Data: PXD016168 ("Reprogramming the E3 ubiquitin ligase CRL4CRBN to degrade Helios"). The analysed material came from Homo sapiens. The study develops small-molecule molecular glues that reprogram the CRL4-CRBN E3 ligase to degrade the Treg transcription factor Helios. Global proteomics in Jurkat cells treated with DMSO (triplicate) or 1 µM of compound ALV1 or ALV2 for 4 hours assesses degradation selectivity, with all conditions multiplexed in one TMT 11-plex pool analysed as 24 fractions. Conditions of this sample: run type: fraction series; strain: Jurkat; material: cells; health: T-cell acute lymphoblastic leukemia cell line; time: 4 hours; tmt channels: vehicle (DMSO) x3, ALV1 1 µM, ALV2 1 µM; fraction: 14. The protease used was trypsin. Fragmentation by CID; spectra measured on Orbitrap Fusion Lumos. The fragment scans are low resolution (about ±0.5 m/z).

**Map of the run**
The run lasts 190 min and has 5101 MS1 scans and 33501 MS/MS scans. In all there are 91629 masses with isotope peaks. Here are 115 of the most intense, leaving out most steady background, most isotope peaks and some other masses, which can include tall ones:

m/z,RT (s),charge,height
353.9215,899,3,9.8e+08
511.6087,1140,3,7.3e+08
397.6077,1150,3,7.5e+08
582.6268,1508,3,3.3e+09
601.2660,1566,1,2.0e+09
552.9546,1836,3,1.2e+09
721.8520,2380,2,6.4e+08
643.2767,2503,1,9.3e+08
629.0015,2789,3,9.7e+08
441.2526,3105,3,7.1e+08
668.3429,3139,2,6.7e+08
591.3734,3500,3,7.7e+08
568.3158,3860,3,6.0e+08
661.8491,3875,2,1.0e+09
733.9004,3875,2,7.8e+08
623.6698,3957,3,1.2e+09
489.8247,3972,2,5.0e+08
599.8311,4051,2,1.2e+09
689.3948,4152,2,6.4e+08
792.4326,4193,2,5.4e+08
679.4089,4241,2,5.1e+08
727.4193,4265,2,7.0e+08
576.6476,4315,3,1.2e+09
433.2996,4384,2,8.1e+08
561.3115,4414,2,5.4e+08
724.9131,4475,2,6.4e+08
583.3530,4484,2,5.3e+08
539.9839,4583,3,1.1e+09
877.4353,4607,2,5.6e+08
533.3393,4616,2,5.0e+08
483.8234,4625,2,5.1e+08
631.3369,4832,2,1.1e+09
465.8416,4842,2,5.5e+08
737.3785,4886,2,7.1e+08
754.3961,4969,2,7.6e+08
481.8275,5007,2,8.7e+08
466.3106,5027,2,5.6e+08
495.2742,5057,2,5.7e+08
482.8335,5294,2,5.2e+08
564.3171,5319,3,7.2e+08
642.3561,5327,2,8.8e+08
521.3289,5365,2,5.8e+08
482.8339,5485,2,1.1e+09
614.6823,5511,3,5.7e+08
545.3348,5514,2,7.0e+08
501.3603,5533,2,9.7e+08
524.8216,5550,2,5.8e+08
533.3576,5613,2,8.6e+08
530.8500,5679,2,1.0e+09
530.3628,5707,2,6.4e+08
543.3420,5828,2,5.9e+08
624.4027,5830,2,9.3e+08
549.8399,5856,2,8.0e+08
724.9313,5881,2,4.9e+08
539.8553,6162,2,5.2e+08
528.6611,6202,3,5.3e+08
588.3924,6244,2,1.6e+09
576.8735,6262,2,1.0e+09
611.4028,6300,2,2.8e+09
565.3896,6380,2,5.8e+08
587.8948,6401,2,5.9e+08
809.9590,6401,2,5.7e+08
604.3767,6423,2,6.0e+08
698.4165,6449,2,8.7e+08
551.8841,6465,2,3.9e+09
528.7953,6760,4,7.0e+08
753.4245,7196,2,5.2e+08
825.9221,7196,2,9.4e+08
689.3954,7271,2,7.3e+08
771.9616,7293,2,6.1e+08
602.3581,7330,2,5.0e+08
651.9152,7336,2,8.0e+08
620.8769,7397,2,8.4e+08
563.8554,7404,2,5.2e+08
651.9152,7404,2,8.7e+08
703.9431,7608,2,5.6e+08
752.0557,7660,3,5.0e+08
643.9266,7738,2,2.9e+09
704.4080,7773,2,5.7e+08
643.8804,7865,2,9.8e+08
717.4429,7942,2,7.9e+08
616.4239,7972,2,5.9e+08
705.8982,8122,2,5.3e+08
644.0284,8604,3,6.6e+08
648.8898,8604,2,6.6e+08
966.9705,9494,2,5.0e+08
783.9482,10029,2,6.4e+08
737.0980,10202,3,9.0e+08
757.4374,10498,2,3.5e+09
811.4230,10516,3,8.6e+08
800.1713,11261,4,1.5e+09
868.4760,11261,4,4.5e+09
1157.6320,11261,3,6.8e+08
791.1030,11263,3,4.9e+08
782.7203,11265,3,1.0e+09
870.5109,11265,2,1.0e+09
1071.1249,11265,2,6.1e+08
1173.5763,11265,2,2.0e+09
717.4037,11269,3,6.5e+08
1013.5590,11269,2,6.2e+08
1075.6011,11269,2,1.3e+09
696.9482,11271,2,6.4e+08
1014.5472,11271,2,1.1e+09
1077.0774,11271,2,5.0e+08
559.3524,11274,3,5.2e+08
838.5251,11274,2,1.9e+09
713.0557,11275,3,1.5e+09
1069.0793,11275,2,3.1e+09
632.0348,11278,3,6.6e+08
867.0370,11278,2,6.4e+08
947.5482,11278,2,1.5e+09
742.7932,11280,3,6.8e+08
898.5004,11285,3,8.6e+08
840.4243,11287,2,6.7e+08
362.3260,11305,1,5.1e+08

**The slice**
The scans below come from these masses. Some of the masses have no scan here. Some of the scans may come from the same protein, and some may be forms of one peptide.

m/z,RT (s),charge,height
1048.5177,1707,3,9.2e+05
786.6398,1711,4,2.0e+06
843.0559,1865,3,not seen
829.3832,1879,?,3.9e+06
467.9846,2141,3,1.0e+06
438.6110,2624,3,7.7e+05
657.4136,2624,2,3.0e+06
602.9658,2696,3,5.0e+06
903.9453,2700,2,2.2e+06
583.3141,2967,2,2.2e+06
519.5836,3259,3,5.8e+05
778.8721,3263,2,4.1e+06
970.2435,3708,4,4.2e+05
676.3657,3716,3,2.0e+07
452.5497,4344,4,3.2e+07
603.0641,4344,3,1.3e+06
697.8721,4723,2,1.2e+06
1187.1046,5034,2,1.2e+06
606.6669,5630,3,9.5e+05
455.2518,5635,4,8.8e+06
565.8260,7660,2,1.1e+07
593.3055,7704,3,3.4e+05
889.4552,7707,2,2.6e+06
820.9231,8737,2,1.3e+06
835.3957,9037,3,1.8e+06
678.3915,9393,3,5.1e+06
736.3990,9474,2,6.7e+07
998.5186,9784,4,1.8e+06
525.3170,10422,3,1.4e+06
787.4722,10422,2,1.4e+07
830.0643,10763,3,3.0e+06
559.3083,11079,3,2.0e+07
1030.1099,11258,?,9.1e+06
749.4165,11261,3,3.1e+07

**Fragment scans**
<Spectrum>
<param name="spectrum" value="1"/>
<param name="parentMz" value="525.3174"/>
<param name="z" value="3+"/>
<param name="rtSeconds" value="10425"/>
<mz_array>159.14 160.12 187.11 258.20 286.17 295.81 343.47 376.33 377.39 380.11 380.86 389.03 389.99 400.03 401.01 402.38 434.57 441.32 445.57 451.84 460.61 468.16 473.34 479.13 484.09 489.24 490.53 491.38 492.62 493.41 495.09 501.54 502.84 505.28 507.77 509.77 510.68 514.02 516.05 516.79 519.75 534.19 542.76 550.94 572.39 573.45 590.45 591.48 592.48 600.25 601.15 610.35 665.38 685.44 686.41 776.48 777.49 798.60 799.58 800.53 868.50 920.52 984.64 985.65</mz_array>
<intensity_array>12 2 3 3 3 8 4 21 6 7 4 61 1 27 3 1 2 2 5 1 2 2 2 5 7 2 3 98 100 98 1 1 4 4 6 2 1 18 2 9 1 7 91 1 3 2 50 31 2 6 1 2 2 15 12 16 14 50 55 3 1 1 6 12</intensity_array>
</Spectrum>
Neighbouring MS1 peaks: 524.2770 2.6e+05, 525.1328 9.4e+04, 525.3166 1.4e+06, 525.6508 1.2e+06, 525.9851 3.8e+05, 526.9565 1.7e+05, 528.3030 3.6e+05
First choice: (tmt)-VENLLWVDK(tmt), 0.99
Source protein: Replication factor C subunit 1 (RFC1, P35251)
Assigned peaks: 376.33 y1, 491.38 y2, 590.45 y3, 295.81 y3^2+, 776.48 y4, 389.03 y4^2+, 445.57 y5^2+, 685.44 b4, 343.47 b4^2+, 798.60 b5, 400.03 b5^2+, 984.64 b6, 492.62 b6^2+, 542.76 b7^2+, 473.34 y2-H2O, 985.65 y6-NH3, 159.14 imm W, 377.39 y1 isotope

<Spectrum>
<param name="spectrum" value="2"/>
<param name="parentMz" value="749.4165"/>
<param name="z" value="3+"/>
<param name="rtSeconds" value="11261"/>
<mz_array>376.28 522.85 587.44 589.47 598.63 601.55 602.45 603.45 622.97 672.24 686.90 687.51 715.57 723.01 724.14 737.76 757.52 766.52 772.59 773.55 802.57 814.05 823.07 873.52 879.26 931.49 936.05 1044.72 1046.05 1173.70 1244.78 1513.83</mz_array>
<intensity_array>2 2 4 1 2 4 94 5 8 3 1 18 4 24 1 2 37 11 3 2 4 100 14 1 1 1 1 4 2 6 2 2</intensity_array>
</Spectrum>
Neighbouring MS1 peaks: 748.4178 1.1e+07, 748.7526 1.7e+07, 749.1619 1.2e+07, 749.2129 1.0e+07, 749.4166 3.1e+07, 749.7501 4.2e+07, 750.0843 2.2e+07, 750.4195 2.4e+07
First choice: (tmt)-PYVLNDLEAEASLPEK(tmt), 0.99
Source protein: Nucleolar protein 16 (NOP16, Q9Y3C1)
Assigned peaks: 602.45 y3, 715.57 y4, 802.57 y5, 589.47 b3, 1044.72 b7, 1173.70 b8, 587.44 b8^2+, 1244.78 b9, 622.97 b9^2+, 687.51 b10^2+, 723.01 b11^2+, 766.52 b12^2+, 823.07 b13^2+, 757.52 b12-H2O^2+, 814.05 b13-H2O^2+, 603.45 y3 isotope

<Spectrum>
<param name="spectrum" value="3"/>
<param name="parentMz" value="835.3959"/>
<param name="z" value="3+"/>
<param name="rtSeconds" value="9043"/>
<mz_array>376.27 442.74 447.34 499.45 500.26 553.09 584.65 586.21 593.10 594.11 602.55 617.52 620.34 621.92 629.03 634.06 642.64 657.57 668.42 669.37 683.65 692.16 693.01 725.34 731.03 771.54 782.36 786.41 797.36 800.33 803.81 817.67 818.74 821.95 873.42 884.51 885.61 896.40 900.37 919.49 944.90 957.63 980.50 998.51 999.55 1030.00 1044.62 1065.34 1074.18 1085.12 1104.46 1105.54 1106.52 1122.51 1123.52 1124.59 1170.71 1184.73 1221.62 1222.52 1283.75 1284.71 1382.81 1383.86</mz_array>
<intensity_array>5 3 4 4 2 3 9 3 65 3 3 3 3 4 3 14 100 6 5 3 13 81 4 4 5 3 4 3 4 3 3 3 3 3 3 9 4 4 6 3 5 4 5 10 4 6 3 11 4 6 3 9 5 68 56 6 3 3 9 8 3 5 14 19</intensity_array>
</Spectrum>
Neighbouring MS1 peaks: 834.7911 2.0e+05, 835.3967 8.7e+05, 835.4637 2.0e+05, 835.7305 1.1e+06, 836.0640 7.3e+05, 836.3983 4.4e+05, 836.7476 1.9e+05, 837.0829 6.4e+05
First choice: (tmt)-DPSQNINWVVPEGGGGPAYNGM(ox), 0.99
Source protein: Electron transfer flavoprotein-ubiquinone oxidoreductase, mitochondrial (ETFDH, Q16134)
Assigned peaks: 668.42 y6, 725.34 y7, 782.36 y8, 896.40 y10, 1122.51 y12, 1221.62 y13, 771.54 b5, 884.51 b6, 998.51 b7, 1184.73 b8, 593.10 b8^2+, 1283.75 b9, 642.64 b9^2+, 1382.81 b10, 692.16 b10^2+, 1104.46 y12-H2O, 1105.54 y12-NH3, 885.61 b6 isotope, 999.55 b7 isotope, 1106.52 y12-NH3 isotope, 1123.52 y12 isotope, 1222.52 y13 isotope

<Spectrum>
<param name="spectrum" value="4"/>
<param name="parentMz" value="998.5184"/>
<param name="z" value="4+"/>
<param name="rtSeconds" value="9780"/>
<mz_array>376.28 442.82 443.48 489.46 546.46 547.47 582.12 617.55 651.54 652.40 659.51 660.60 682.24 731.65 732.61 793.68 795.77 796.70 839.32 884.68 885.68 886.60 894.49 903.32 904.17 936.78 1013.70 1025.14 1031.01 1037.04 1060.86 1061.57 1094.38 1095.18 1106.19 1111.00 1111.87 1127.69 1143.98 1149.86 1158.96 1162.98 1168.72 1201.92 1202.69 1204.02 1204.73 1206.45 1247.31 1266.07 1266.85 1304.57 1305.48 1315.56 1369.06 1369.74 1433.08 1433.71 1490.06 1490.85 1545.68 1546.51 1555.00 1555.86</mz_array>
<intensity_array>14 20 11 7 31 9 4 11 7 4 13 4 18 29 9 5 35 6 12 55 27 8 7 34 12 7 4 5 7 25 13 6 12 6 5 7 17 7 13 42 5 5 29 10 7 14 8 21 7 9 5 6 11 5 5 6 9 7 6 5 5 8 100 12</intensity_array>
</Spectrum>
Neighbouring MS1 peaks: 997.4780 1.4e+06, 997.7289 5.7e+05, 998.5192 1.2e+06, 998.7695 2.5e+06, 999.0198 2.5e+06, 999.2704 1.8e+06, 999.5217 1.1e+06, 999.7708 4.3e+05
First choice: K(tmt)PPVPLDWAEVQSQGEETNASDQQNEPQLGLK(tmt), 0.55; (tmt)-KPPVPLDWAEVQSQGEETNASDQQNEPQLGLK(tmt), 0.45
Positional isomers that this scan does not fully resolve.
Source protein: SUMO-activating enzyme subunit 2 (UBA2, Q9UBT2)
Assigned peaks under the best match: 376.28 y1, 489.46 y2, 546.46 y3, 659.51 y4, 884.68 y6, 442.82 y6^2+, 1013.70 y7, 1127.69 y8, 793.68 y12^2+, 936.78 y15^2+, 1094.38 y18^2+, 1201.92 y20^2+, 1266.07 y21^2+, 651.54 b4, 582.12 b8^2+, 617.55 b9^2+, 682.24 b10^2+, 795.77 b12^2+, 839.32 b13^2+, 903.32 b14^2+, 1060.86 b17^2+, 1204.02 b20^2+, 1247.31 b21^2+, 1304.57 b22^2+, 1369.06 b23^2+, 1433.08 b24^2+, 1490.06 b25^2+, 731.65 b11^2+ or b5-NH3, 547.47 y3 isotope, 660.60 y4 isotope, 885.68 y6 isotope

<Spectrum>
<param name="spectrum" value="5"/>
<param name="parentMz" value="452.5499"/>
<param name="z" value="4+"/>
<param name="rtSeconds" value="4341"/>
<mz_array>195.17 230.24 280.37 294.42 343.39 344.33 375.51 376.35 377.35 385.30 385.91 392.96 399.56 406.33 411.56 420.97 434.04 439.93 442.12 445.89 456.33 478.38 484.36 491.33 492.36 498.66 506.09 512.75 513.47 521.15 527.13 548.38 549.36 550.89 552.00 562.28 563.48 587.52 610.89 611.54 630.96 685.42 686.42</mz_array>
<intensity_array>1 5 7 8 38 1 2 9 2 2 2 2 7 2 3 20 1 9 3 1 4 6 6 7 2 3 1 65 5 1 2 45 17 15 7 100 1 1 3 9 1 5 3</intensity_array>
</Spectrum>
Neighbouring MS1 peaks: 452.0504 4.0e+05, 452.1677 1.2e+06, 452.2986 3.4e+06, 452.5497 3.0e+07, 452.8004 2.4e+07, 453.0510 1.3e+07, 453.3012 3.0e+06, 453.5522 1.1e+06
First choice: (tmt)-K(tmt)PILLVHGDK(tmt), 0.99
Source protein: Tyrosyl-DNA phosphodiesterase 1 (TDP1, Q9NUW8)
Assigned peaks: 376.35 y1, 491.33 y2, 548.38 y3, 685.42 y4, 392.96 y5^2+, 610.89 y9^2+, 294.42 b1^2+, 512.75 b5^2+, 420.97 b7^3+, 439.93 b8^3+, 562.28 b6^2+ or y8^2+, 377.35 y1 isotope, 492.36 y2 isotope, 549.36 y3 isotope

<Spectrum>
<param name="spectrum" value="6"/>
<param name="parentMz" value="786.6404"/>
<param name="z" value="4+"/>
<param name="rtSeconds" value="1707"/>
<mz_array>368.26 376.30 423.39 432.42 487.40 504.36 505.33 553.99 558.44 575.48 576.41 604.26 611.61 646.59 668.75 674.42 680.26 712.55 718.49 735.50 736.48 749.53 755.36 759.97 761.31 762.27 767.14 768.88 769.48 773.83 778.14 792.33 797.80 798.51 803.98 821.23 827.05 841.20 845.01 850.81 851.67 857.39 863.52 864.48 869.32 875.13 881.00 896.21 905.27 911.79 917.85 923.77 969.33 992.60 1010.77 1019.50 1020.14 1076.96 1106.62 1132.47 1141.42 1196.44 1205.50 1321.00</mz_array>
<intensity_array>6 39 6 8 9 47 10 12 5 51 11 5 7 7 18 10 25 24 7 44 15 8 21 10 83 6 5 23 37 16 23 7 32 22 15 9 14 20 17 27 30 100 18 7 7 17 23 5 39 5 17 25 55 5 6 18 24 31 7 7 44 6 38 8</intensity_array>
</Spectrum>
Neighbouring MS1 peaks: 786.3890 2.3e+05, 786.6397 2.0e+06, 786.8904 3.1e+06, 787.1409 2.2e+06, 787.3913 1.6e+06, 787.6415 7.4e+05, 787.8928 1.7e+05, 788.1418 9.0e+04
First choice: (tmt)-DTTSDK(tmt)DDSLGSQQTNEQC(cam)AQK(tmt), 0.99
Source protein: Nuclear autoantigen Sp-100 (SP100, P23497)
Assigned peaks: 376.30 y1, 504.36 y2, 575.48 y3, 735.50 y4, 368.26 y4^2+, 863.52 y5, 432.42 y5^2+, 992.60 y6, 604.26 y8^2+, 749.53 b5, 611.61 b7^2+, 712.55 b9^2+, 768.88 b10^2+, 797.80 b11^2+, 841.20 b12^2+, 905.27 b13^2+, 969.33 b14^2+, 1076.96 b16^2+, 1141.42 b17^2+, 1205.50 b18^2+, 1321.00 b20^2+, 487.40 y2-NH3, 558.44 y3-NH3, 718.49 y4-NH3, 767.14 y11-H2O^2+, 553.99 b6^2+ or y7^2+, 668.75 b8^2+ or y9^2+, 1019.50 y16^2+ or b15^2+, 505.33 y2 isotope, 576.41 y3 isotope, 736.48 y4 isotope, 864.48 y5 isotope

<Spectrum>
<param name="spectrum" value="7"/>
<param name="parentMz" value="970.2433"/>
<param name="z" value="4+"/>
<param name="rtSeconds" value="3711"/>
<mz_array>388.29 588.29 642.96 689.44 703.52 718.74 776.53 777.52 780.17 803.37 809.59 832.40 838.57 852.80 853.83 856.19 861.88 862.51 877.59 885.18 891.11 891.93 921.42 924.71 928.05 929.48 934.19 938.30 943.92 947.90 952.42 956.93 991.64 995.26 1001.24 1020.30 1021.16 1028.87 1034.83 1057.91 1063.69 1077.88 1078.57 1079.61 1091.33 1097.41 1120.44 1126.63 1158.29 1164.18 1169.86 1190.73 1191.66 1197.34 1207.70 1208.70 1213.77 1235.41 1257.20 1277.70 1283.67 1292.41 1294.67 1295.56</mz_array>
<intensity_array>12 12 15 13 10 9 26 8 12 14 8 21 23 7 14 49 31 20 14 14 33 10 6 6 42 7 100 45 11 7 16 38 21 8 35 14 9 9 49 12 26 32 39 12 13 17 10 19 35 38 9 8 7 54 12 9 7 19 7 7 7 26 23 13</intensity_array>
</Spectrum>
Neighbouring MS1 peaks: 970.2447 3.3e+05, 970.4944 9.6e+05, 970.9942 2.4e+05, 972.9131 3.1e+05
First choice: (tmt)-ENEIK(tmt)PDREEIVENPSSSASESNTSTSIVNR isolated at M+1, 0.65; (tmt)-EN(deam)EIK(tmt)PDREEIVENPSSSASESNTSTSIVNR, 0.25; (tmt)-ENEIK(tmt)PDREEIVEN(deam)PSSSASESNTSTSIVNR, 0.05
Deamidation and a 13C precursor both add about 1 Da.
Source protein: Zinc fingers and homeoboxes protein 1 (ZHX1, Q9UKY1)
Assigned peaks under the best match: 388.29 y3, 588.29 y5, 689.44 y6, 776.53 y7, 877.59 y8, 991.64 y9, 1078.57 y10, 1207.70 y11, 1294.67 y12, 862.51 y17^2+, 642.96 b7^2+, 1077.88 b14^2+, 1292.41 b19^2+, 891.11 b20^3+, 934.19 b21^3+, 1001.24 b23^3+, 1034.83 b24^3+, 1063.69 b25^3+, 1097.41 b26^3+, 1164.18 b28^3+, 1197.34 b29^3+, 1277.70 y12-NH3, 1169.86 b16^2+ or b6, 777.52 y7 isotope, 1079.61 y10 isotope, 1208.70 y11 isotope, 1295.56 y12 isotope

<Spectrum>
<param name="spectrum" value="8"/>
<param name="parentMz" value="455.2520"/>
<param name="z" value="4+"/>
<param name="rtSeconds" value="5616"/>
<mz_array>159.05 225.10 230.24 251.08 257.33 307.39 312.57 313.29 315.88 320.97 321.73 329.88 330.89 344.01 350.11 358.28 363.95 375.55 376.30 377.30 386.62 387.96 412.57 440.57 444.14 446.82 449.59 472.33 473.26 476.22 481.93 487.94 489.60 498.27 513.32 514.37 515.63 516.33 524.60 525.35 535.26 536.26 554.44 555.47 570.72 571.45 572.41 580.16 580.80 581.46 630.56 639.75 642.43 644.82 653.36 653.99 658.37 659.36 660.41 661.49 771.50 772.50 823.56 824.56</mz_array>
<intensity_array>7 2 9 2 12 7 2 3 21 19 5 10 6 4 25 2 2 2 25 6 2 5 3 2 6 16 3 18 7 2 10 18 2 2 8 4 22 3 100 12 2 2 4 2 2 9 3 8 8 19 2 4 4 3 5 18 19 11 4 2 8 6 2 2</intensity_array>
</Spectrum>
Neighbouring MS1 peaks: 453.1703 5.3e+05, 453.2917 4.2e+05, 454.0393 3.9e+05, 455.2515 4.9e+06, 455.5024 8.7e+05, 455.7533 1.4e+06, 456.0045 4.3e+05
First choice: (tmt)-QNWLHSYFHK(tmt), 0.99
Source protein: Tyrosyl-DNA phosphodiesterase 1 (TDP1, Q9NUW8)
Assigned peaks: 376.30 y1, 513.32 y2, 257.33 y2^2+, 823.56 y4, 524.60 y6^2+, 350.11 y6^3+, 580.80 y7^2+, 487.94 y9^3+, 472.33 b2, 658.37 b3, 329.88 b3^2+, 771.50 b4, 498.27 b6^2+, 580.16 b7^2+, 653.36 b8^2+, 642.43 y3-H2O, 159.05 imm W, 377.30 y1 isotope, 473.26 b2 isotope, 514.37 y2 isotope

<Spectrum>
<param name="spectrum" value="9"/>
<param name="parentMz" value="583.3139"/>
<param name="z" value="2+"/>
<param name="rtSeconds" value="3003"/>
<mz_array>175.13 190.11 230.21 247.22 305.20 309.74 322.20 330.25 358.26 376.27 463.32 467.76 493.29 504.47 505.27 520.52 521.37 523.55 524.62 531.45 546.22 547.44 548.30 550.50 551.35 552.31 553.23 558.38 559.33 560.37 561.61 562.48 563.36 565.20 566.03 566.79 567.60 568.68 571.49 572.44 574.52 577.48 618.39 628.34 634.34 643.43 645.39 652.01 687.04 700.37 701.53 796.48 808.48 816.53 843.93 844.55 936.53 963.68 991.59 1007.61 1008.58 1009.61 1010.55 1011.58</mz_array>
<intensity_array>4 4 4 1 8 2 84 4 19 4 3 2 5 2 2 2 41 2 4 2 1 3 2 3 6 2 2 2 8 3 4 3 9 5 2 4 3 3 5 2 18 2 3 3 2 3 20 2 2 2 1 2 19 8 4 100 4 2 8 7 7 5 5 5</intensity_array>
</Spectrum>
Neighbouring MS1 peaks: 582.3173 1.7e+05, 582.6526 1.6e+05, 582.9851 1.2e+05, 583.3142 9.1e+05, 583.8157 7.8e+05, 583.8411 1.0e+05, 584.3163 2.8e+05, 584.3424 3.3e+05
First choice: (tmt)-QYPPEFR, 0.65; none of these, 0.35
Source protein: Tyrosyl-DNA phosphodiesterase 1 (TDP1, Q9NUW8), if the peptide is right
Assigned peaks: 175.13 y1, 322.20 y2, 645.39 y5, 808.48 y6, 358.26 b1, 521.37 b2, 618.39 b3, 844.55 b5, 991.59 b6, 305.20 y2-NH3, 628.34 y5-NH3, 330.25 a1, 493.29 a2, 816.53 a5, 574.52 precursor-H2O^2+

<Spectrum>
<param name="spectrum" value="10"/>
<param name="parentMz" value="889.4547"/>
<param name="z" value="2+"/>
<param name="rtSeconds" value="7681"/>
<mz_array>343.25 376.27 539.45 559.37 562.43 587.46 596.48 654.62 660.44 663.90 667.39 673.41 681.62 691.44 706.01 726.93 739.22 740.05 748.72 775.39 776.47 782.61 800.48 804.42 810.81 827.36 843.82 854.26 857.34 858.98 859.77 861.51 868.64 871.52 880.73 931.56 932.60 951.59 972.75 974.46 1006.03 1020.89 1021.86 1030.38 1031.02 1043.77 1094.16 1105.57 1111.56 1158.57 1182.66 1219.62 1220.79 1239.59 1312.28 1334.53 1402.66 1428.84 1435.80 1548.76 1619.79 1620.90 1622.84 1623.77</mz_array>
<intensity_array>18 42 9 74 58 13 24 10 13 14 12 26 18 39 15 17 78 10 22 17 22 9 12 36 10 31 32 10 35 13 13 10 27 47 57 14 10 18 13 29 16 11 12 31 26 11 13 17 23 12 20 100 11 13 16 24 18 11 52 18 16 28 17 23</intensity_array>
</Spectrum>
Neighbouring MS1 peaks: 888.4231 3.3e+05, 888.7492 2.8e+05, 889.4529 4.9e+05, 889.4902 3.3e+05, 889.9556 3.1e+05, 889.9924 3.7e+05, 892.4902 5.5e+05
First choice: (tmt)-ITDNMFC(cam)AGYK(tmt), 0.99
Source protein: Prothrombin (F2, P00734)
Assigned peaks: 376.27 y1, 539.45 y2, 596.48 y3, 667.39 y4, 827.36 y5, 974.46 y6, 1105.57 y7, 1219.62 y8, 1334.53 y9, 1435.80 y10, 343.25 b1, 559.37 b3, 673.41 b4, 804.42 b5, 951.59 b6, 1111.56 b7, 1182.66 b8, 1239.59 b9, 1402.66 b10, 776.47 a5, 880.73 precursor-H2O^2+, 1220.79 y8 isotope

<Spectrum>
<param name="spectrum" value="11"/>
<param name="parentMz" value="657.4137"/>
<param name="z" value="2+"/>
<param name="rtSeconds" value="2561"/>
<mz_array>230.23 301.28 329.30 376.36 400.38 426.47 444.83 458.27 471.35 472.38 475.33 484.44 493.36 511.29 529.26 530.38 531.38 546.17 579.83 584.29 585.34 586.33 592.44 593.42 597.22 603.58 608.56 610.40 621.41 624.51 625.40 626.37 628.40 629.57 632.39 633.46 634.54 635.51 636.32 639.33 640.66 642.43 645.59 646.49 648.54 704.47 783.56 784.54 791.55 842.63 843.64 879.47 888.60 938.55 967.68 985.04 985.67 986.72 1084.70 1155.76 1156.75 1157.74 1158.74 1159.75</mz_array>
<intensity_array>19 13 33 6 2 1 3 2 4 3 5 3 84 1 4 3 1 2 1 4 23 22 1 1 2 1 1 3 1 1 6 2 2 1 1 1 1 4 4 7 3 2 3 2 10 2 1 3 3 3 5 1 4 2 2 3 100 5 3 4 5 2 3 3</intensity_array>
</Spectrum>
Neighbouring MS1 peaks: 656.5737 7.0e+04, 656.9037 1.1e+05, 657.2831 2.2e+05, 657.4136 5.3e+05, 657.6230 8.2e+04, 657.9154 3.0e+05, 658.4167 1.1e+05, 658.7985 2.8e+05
First choice: (tmt)-VPPSTQVK(tmt), 0.99
Source protein: Craniofacial development protein 1 (CFDP1, Q9UEE9)
Assigned peaks: 376.36 y1, 475.33 y2, 791.55 y5, 888.60 y6, 444.83 y6^2+, 985.67 y7, 493.36 y7^2+, 329.30 b1, 610.40 b4, 938.55 b7, 585.34 y3-H2O, 592.44 b4-H2O, 301.28 a1, 648.54 precursor-H2O^2+, 986.72 y7 isotope

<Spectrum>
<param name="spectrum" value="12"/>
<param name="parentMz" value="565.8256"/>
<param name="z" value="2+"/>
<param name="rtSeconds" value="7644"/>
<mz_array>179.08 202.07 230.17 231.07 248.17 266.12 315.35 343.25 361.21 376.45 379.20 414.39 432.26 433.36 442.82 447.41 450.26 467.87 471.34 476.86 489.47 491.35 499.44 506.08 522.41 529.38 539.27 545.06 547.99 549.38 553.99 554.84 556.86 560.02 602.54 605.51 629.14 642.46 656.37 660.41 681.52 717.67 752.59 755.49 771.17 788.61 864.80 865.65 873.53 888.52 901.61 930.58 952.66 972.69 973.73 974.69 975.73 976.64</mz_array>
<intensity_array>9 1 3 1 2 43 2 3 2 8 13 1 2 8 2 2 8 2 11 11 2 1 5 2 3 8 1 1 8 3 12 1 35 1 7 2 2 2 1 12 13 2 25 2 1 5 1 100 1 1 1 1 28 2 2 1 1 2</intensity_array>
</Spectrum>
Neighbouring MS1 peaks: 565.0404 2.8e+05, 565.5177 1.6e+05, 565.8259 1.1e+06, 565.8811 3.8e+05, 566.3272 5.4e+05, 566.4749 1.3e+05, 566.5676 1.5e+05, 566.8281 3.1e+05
First choice: (tmt)-LQPIALSC(cam), 0.99
Source protein: Peptidyl-prolyl cis-trans isomerase D (PPID, Q08752)
Assigned peaks: 179.08 y1, 266.12 y2, 379.20 y3, 450.26 y4, 660.41 y6, 343.25 b1, 471.34 b2, 681.52 b4, 752.59 b5, 865.65 b6, 952.66 b7, 248.17 y2-H2O, 642.46 y6-H2O, 556.86 precursor-H2O^2+

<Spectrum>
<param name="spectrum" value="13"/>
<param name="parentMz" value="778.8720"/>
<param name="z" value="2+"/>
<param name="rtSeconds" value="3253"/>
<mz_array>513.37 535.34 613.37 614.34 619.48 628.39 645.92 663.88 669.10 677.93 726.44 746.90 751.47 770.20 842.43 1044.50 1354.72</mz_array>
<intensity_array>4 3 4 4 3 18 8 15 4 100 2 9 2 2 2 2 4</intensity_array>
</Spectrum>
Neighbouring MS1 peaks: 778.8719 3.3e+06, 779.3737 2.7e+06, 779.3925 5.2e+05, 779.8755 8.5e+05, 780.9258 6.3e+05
First choice: (tmt)-APDTHGNM(ox)WVPS, 0.99
Source protein: Tyrosyl-DNA phosphodiesterase 1 (TDP1, Q9NUW8)
Assigned peaks: 1044.50 y9, 513.37 b3, 614.34 b4, 751.47 b5, 535.34 b8^2+, 628.39 b9^2+, 1354.72 b10, 677.93 b10^2+, 619.48 b9-H2O^2+

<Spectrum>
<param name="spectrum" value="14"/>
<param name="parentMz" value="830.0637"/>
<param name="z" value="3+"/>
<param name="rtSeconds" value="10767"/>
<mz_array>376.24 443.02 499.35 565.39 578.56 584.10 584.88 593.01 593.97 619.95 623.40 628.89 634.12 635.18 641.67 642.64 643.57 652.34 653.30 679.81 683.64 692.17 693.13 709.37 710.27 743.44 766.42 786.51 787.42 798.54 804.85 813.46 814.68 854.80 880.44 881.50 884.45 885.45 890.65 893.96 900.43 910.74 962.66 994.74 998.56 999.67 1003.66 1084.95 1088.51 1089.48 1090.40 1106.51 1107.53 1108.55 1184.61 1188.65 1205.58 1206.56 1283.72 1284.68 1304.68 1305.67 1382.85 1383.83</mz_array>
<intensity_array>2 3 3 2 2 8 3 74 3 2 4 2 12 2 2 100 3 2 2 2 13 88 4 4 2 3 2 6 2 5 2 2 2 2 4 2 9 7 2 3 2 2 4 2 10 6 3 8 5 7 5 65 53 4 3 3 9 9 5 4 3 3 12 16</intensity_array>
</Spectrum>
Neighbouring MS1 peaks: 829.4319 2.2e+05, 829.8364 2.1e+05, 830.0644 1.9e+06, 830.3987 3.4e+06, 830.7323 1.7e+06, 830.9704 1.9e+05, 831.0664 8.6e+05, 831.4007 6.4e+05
Compared with scan 3, this peptide measures about 16.00 Da lighter. The peaks in common include scan 3's b6, b7, b8, b8^2+, b9, b9^2+ and b10. Shifted by that mass: that scan's y6 to 652.34, y7 to 709.37, y8 to 766.42, y10 to 880.44, y12 to 1106.51.
First choice: (tmt)-DPSQNINWVVPEGGGGPAYNGM, 0.90
Source protein: Electron transfer flavoprotein-ubiquinone oxidoreductase, mitochondrial (ETFDH, Q16134)
Assigned peaks: 652.34 y6, 709.37 y7, 766.42 y8, 880.44 y10, 1106.51 y12, 1205.58 y13, 1304.68 y14, 884.45 b6, 998.56 b7, 1184.61 b8, 593.01 b8^2+, 1283.72 b9, 642.64 b9^2+, 1382.85 b10, 1084.95 b19^2+, 1088.51 y12-H2O, 1089.48 y12-NH3, 743.44 a5, 710.27 y7 isotope, 999.67 b7 isotope, 1090.40 y12-NH3 isotope, 1107.53 y12 isotope, 1284.68 b9 isotope, 1305.67 y14 isotope

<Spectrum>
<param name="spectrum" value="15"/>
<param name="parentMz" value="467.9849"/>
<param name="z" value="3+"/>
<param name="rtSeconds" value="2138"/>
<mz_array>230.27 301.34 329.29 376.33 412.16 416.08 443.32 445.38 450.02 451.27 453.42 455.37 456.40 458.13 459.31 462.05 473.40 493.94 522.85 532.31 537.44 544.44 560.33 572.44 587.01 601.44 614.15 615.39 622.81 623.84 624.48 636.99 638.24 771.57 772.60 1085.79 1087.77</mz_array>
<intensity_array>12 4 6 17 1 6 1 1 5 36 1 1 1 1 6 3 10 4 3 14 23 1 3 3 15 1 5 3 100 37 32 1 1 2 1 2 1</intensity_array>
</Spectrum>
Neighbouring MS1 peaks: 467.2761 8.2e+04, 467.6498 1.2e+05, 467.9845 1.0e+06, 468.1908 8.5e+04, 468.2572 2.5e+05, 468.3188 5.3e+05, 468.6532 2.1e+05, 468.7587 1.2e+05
First choice: (tmt)-VSGVK(tmt)PK(tmt), 0.99
Source protein: Tyrosyl-DNA phosphodiesterase 1 (TDP1, Q9NUW8)
Assigned peaks: 376.33 y1, 473.40 y2, 416.08 y3^2+, 493.94 y5^2+, 537.44 y6^2+, 329.29 b1, 572.44 b4, 301.34 a1, 462.05 precursor-H2O^3+

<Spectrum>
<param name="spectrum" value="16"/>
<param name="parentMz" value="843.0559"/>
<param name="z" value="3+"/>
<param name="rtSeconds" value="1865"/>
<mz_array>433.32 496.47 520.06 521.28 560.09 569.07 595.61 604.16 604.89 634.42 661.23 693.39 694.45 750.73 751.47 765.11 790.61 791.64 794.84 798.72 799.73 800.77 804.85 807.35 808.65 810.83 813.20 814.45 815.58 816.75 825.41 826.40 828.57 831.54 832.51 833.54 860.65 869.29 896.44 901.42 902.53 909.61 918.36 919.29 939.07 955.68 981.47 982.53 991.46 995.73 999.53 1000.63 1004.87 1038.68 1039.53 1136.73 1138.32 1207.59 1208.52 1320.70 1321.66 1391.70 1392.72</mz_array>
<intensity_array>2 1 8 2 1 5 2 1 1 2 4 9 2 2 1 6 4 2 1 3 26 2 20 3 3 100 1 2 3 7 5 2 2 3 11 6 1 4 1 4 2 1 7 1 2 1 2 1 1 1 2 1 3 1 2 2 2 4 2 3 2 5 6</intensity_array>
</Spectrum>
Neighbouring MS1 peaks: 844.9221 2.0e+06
First choice: (tmt)-TC(cam)SDGGPSSELAHS(ph)PTNSGK(tmt), 0.95
Source protein: Inactive tyrosine-protein kinase PRAG1 (PRAG1, Q86YV5)
Assigned peaks: 832.51 y6, 999.53 y7, 693.39 b4, 807.35 b6, 1391.70 b12, 765.11 b13^2+, 814.45 y6-H2O, 815.58 y6-NH3, 520.06 y8-H3PO4^2+, 799.73 b14-H3PO4^2+, 810.83 precursor-H3PO4^3+, 694.45 b4 isotope, 833.54 y6 isotope, 1000.63 y7 isotope

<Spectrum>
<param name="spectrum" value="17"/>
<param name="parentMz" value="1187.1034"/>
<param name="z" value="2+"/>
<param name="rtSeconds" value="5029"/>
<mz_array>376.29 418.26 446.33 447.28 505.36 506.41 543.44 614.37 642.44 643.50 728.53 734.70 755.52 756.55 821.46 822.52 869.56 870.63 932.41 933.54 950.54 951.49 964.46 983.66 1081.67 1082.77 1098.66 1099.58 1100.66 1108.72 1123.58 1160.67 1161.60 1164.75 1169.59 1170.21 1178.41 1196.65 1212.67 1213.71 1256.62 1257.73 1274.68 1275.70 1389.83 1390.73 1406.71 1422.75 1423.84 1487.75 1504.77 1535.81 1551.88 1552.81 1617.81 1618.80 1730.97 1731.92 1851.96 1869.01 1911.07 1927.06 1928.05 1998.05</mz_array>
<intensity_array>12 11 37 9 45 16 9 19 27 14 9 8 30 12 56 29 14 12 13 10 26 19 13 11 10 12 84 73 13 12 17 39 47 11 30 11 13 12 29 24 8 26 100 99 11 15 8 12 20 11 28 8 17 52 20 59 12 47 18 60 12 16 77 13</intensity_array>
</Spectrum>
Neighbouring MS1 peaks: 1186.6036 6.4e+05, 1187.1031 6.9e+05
First choice: (tmt)-SEPVINNDN(deam)PLESNDEK(tmt), 0.65; (tmt)-SEPVINN(deam)DNPLESNDEK(tmt), 0.15; none of these, 0.20
Source protein: Nuclear autoantigen Sp-100 (SP100, P23497), if the peptide is right
Assigned peaks under the best match: 376.29 y1, 505.36 y2, 734.70 y4, 821.46 y5, 950.54 y6, 1160.67 y8, 1275.70 y9, 1390.73 y10, 1504.77 y11, 1618.80 y12, 1731.92 y13, 1928.05 y15, 964.46 y15^2+, 446.33 b2, 543.44 b3, 642.44 b4, 755.52 b5, 869.56 b6, 983.66 b7, 1098.66 b8, 1213.71 b9, 1423.84 b11, 1552.81 b12, 1869.01 b15, 1998.05 b16, 1257.73 y9-H2O, 1487.75 y11-NH3, 1911.07 y15-NH3, 1081.67 b8-NH3, 1196.65 b9-NH3, 1406.71 b11-NH3, 1535.81 b12-NH3, 1851.96 b15-NH3, 418.26 a2, 614.37 a4, 1178.41 precursor-H2O^2+, 447.28 b2 isotope, 506.41 y2 isotope, 643.50 b4 isotope, 756.55 b5 isotope, 822.52 y5 isotope, 951.49 y6 isotope, 1099.58 b8 isotope

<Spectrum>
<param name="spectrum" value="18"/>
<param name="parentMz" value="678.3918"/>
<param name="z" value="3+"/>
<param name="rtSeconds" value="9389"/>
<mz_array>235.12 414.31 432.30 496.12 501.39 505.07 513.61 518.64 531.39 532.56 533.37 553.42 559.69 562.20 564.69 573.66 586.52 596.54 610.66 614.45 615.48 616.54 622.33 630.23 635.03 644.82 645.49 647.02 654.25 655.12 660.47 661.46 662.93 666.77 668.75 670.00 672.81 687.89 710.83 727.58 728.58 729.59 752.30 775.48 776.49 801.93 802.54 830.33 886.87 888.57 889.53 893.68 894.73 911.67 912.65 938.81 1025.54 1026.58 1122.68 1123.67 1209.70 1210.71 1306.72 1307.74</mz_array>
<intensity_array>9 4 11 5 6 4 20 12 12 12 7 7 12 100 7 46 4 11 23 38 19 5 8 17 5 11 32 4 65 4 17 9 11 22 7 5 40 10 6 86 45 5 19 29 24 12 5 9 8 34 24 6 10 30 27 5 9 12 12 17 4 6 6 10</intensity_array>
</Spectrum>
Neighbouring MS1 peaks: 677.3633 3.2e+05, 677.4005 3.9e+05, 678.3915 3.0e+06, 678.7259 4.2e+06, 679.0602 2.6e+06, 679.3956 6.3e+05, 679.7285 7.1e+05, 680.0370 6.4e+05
First choice: (tmt)-AISLLPSPHLDEVGISR, 0.99
Source protein: FAST kinase domain-containing protein 1, mitochondrial (FASTKD1, Q53R41)
Assigned peaks: 432.30 y4, 531.39 y5, 660.47 y6, 775.48 y7, 888.57 y8, 1025.54 y9, 513.61 y9^2+, 1122.68 y10, 562.20 y10^2+, 1209.70 y11, 1306.72 y12, 654.25 y12^2+, 501.39 b3, 614.45 b4, 727.58 b5, 911.67 b7, 573.66 b9^2+, 630.23 b10^2+, 687.89 b11^2+, 752.30 b12^2+, 830.33 b14^2+, 886.87 b15^2+, 893.68 b7-H2O, 496.12 b8-H2O^2+, 586.52 a4, 596.54 y11-H2O^2+ or b4-H2O, 672.81 precursor-H2O^3+, 615.48 b4 isotope, 661.46 y6 isotope, 728.58 b5 isotope, 889.53 y8 isotope

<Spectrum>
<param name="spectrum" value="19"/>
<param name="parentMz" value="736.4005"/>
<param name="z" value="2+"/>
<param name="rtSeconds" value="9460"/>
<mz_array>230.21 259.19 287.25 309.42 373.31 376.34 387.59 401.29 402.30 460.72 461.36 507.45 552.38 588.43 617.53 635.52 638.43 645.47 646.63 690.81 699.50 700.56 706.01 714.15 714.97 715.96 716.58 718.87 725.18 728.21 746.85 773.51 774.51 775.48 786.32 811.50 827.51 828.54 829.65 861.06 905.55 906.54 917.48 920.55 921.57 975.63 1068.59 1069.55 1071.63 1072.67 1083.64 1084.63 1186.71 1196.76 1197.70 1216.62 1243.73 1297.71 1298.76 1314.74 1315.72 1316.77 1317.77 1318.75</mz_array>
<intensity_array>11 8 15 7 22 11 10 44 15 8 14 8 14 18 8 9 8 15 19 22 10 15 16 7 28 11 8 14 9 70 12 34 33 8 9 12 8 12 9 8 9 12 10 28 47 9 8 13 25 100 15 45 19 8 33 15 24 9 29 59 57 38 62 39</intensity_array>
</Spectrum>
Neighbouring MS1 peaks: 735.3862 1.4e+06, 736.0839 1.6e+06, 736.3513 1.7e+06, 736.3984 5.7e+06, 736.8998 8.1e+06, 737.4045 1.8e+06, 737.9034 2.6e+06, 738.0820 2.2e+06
First choice: (tmt)-GNPFQFYLTR, 0.99
Source protein: Tyrosyl-DNA phosphodiesterase 1 (TDP1, Q9NUW8)
Assigned peaks: 552.38 y4, 699.50 y5, 827.51 y6, 1071.63 y8, 287.25 b1, 401.29 b2, 645.47 b4, 773.51 b5, 920.55 b6, 1083.64 b7, 1196.76 b8, 1297.71 b9, 373.31 a2, 617.53 a4, 259.19 a1 or y2-NH3, 402.30 b2 isotope

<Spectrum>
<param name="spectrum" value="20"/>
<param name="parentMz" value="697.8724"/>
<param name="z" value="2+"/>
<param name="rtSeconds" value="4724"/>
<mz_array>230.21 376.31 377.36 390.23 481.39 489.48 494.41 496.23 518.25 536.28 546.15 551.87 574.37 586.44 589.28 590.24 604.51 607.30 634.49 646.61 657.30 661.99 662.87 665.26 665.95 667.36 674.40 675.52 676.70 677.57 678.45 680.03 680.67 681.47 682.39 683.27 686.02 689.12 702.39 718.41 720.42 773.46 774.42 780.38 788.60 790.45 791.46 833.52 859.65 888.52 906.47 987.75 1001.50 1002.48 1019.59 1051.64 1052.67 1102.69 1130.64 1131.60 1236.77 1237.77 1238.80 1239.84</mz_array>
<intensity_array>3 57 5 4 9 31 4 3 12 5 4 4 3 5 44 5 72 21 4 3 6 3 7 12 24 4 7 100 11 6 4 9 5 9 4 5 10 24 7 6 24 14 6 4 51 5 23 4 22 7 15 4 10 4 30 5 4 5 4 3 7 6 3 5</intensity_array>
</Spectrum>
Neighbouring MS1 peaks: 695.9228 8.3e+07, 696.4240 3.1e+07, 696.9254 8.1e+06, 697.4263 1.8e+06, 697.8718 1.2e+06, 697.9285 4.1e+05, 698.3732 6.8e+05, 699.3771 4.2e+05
First choice: EYDQALADLK(tmt), 0.99
Source protein: Peptidyl-prolyl cis-trans isomerase D (PPID, Q08752)
Assigned peaks: 376.31 y1, 489.48 y2, 604.51 y3, 675.52 y4, 788.60 y5, 859.65 y6, 987.75 y7, 494.41 y7^2+, 1102.69 y8, 551.87 y8^2+, 536.28 b4, 607.30 b5, 720.42 b6, 791.46 b7, 906.47 b8, 1019.59 b9, 586.44 y3-H2O, 390.23 b3-H2O, 518.25 b4-H2O, 589.28 b5-H2O, 702.39 b6-H2O, 773.46 b7-H2O, 888.52 b8-H2O, 1001.50 b9-H2O, 689.12 precursor-H2O^2+, 377.36 y1 isotope, 676.70 y4 isotope

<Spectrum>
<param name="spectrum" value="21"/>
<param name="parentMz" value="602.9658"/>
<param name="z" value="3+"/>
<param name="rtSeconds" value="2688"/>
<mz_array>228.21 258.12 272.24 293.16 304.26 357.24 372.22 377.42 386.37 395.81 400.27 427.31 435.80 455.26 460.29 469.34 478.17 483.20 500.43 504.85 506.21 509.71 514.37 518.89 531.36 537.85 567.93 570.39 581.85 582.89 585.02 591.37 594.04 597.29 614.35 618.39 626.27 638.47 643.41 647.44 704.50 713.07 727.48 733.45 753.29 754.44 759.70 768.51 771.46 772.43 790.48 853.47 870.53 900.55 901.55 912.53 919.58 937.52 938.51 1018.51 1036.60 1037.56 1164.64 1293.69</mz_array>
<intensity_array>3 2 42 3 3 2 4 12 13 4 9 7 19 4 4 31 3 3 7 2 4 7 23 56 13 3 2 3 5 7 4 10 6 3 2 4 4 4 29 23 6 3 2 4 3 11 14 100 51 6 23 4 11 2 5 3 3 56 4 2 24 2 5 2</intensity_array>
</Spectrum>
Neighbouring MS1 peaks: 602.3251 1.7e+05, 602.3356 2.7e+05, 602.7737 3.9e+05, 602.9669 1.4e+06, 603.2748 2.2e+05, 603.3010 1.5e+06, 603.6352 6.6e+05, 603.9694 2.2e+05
First choice: (tmt)-DSVSDGFVQENQPR, 0.99
Source protein: Serine/threonine-protein kinase Nek4 (NEK4, P51957)
Assigned peaks: 272.24 y2, 400.27 y3, 514.37 y4, 643.41 y5, 771.46 y6, 386.37 y6^2+, 870.53 y7, 435.80 y7^2+, 537.85 y9^2+, 531.36 b3, 618.39 b4, 733.45 b5, 790.48 b6, 937.52 b7, 469.34 b7^2+, 1036.60 b8, 518.89 b8^2+, 1164.64 b9, 582.89 b9^2+, 1293.69 b10, 647.44 b10^2+, 704.50 b11^2+, 768.51 b12^2+, 754.44 y6-NH3, 853.47 y7-NH3, 460.29 b7-H2O^2+, 759.70 b12-H2O^2+, 938.51 b7 isotope, 1037.56 b8 isotope

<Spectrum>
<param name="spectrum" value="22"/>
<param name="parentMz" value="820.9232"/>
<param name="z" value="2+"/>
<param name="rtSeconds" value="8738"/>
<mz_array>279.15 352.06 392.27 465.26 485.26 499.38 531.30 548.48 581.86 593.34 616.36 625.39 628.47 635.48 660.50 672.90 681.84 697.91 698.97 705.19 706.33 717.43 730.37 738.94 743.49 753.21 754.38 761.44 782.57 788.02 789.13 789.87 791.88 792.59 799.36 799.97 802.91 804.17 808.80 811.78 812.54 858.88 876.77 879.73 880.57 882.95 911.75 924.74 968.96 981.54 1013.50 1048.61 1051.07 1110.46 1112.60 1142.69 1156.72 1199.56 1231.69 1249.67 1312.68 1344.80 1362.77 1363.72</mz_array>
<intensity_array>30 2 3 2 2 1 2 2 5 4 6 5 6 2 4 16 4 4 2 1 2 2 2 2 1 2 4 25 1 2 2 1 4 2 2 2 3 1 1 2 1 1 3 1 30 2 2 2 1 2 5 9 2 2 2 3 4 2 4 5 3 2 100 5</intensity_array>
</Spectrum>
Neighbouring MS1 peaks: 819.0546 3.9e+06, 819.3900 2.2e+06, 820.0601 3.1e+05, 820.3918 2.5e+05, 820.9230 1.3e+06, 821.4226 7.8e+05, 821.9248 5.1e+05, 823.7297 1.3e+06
First choice: (tmt)-TSLEGYPAGGSLPY, 0.99
Source protein: Tyrosyl-DNA phosphodiesterase 1 (TDP1, Q9NUW8)
Assigned peaks: 279.15 y2, 392.27 y3, 593.34 y6, 761.44 y8, 981.54 y10, 660.50 b4, 880.57 b6, 1048.61 b8, 1249.67 b11, 1362.77 b12, 1231.69 b11-H2O, 1344.80 b12-H2O, 1363.72 b12 isotope

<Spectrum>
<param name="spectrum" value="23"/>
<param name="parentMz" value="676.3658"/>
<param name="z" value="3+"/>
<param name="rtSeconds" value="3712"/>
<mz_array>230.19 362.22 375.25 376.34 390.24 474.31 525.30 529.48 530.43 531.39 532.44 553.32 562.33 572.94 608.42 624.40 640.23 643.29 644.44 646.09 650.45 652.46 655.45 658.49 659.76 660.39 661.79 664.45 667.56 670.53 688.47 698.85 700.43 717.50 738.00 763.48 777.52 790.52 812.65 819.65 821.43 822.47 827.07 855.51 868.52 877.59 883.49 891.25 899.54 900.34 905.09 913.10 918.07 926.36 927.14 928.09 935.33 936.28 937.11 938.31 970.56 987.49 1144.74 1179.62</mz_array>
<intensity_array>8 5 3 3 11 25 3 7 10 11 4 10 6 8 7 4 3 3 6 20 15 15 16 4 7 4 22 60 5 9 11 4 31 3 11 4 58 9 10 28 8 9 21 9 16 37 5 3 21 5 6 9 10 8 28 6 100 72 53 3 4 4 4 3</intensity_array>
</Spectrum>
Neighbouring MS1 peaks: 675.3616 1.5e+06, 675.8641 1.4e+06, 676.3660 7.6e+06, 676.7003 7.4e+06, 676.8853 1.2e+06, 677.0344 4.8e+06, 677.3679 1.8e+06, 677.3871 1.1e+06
First choice: (tmt)-C(cam)YVC(cam)ASK(tmt)PEVTVR, 0.99
Source protein: SUMO-activating enzyme subunit 2 (UBA2, Q9UBT2)
Assigned peaks: 375.25 y3, 474.31 y4, 700.43 y6, 529.48 y7^2+, 1144.74 y8, 572.94 y8^2+, 608.42 y9^2+, 688.47 y10^2+, 738.00 y11^2+, 819.65 y12^2+, 390.24 b1, 553.32 b2, 652.46 b3, 883.49 b5, 970.56 b6, 664.45 b7^2+, 777.52 b9^2+, 827.07 b10^2+, 877.59 b11^2+, 927.14 b12^2+, 655.45 b7-H2O^2+, 868.52 b11-H2O^2+, 918.07 b12-H2O^2+, 362.22 a1, 525.30 a2, 624.40 a3, 670.53 precursor-H2O^3+

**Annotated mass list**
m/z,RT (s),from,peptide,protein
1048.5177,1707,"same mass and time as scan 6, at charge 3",(tmt)-DTTSDK(tmt)DDSLGSQQTNEQC(cam)AQK(tmt),SP100
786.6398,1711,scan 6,(tmt)-DTTSDK(tmt)DDSLGSQQTNEQC(cam)AQK(tmt),SP100
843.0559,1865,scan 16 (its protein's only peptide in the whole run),(tmt)-TC(cam)SDGGPSSELAHS(ph)PTNSGK(tmt),PRAG1 (rests on one peptide)
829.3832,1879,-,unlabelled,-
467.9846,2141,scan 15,(tmt)-VSGVK(tmt)PK(tmt),TDP1
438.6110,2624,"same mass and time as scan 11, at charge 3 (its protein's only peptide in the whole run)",(tmt)-VPPSTQVK(tmt),CFDP1 (rests on one peptide)
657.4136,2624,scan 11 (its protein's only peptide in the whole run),(tmt)-VPPSTQVK(tmt),CFDP1 (rests on one peptide)
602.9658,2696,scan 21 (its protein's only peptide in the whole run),(tmt)-DSVSDGFVQENQPR,NEK4 (rests on one peptide)
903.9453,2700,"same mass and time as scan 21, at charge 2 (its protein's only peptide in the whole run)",(tmt)-DSVSDGFVQENQPR,NEK4 (rests on one peptide)
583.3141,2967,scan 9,(tmt)-QYPPEFR (uncertain),"TDP1, if the peptide is right"
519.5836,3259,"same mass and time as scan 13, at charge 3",(tmt)-APDTHGNM(ox)WVPS,TDP1
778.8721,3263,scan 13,(tmt)-APDTHGNM(ox)WVPS,TDP1
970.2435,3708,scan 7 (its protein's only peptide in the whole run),(tmt)-ENEIK(tmt)PDREEIVENPSSSASESNTSTSIVNR isolated at M+1 (uncertain),ZHX1 (rests on one peptide)
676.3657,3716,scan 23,(tmt)-C(cam)YVC(cam)ASK(tmt)PEVTVR,UBA2
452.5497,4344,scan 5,(tmt)-K(tmt)PILLVHGDK(tmt),TDP1
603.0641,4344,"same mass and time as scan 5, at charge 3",(tmt)-K(tmt)PILLVHGDK(tmt),TDP1
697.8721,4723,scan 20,EYDQALADLK(tmt),PPID
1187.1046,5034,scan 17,(tmt)-SEPVINNDN(deam)PLESNDEK(tmt) (uncertain),"SP100, if the peptide is right"
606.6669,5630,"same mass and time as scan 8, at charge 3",(tmt)-QNWLHSYFHK(tmt),TDP1
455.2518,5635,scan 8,(tmt)-QNWLHSYFHK(tmt),TDP1
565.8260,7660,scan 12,(tmt)-LQPIALSC(cam),PPID
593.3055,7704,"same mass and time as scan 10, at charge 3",(tmt)-ITDNMFC(cam)AGYK(tmt),F2
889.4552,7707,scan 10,(tmt)-ITDNMFC(cam)AGYK(tmt),F2
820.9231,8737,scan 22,(tmt)-TSLEGYPAGGSLPY,TDP1
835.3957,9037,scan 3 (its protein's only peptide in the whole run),(tmt)-DPSQNINWVVPEGGGGPAYNGM(ox),ETFDH (rests on one peptide)
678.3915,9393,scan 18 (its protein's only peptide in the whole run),(tmt)-AISLLPSPHLDEVGISR,FASTKD1 (rests on one peptide)
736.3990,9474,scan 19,(tmt)-GNPFQFYLTR,TDP1
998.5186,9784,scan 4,K(tmt)PPVPLDWAEVQSQGEETNASDQQNEPQLGLK(tmt) (site uncertain),UBA2
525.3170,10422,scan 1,(tmt)-VENLLWVDK(tmt),RFC1
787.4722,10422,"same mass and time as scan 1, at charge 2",(tmt)-VENLLWVDK(tmt),RFC1
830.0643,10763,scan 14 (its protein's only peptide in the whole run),(tmt)-DPSQNINWVVPEGGGGPAYNGM,ETFDH (rests on one peptide)
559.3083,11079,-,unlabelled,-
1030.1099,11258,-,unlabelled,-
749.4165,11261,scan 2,(tmt)-PYVLNDLEAEASLPEK(tmt),NOP16

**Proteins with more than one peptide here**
- Scans 4 and 23: 2 peptides of SUMO-activating enzyme subunit 2 (UBA2, Q9UBT2). These scans cover residues 277-308 and 441-453 of its 640 residues.
- Scans 5, 8, 13, 15, 19 and 22: 6 peptides of Tyrosyl-DNA phosphodiesterase 1 (TDP1, Q9NUW8). These scans cover residues 161-177, 222-231, 449-462, 470-479 and 597-608 of its 608 residues. Scan 9 may belong here too.
- Scans 12 and 20: 2 peptides of Peptidyl-prolyl cis-trans isomerase D (PPID, Q08752). These scans cover residues 268-275 and 322-331 of its 370 residues.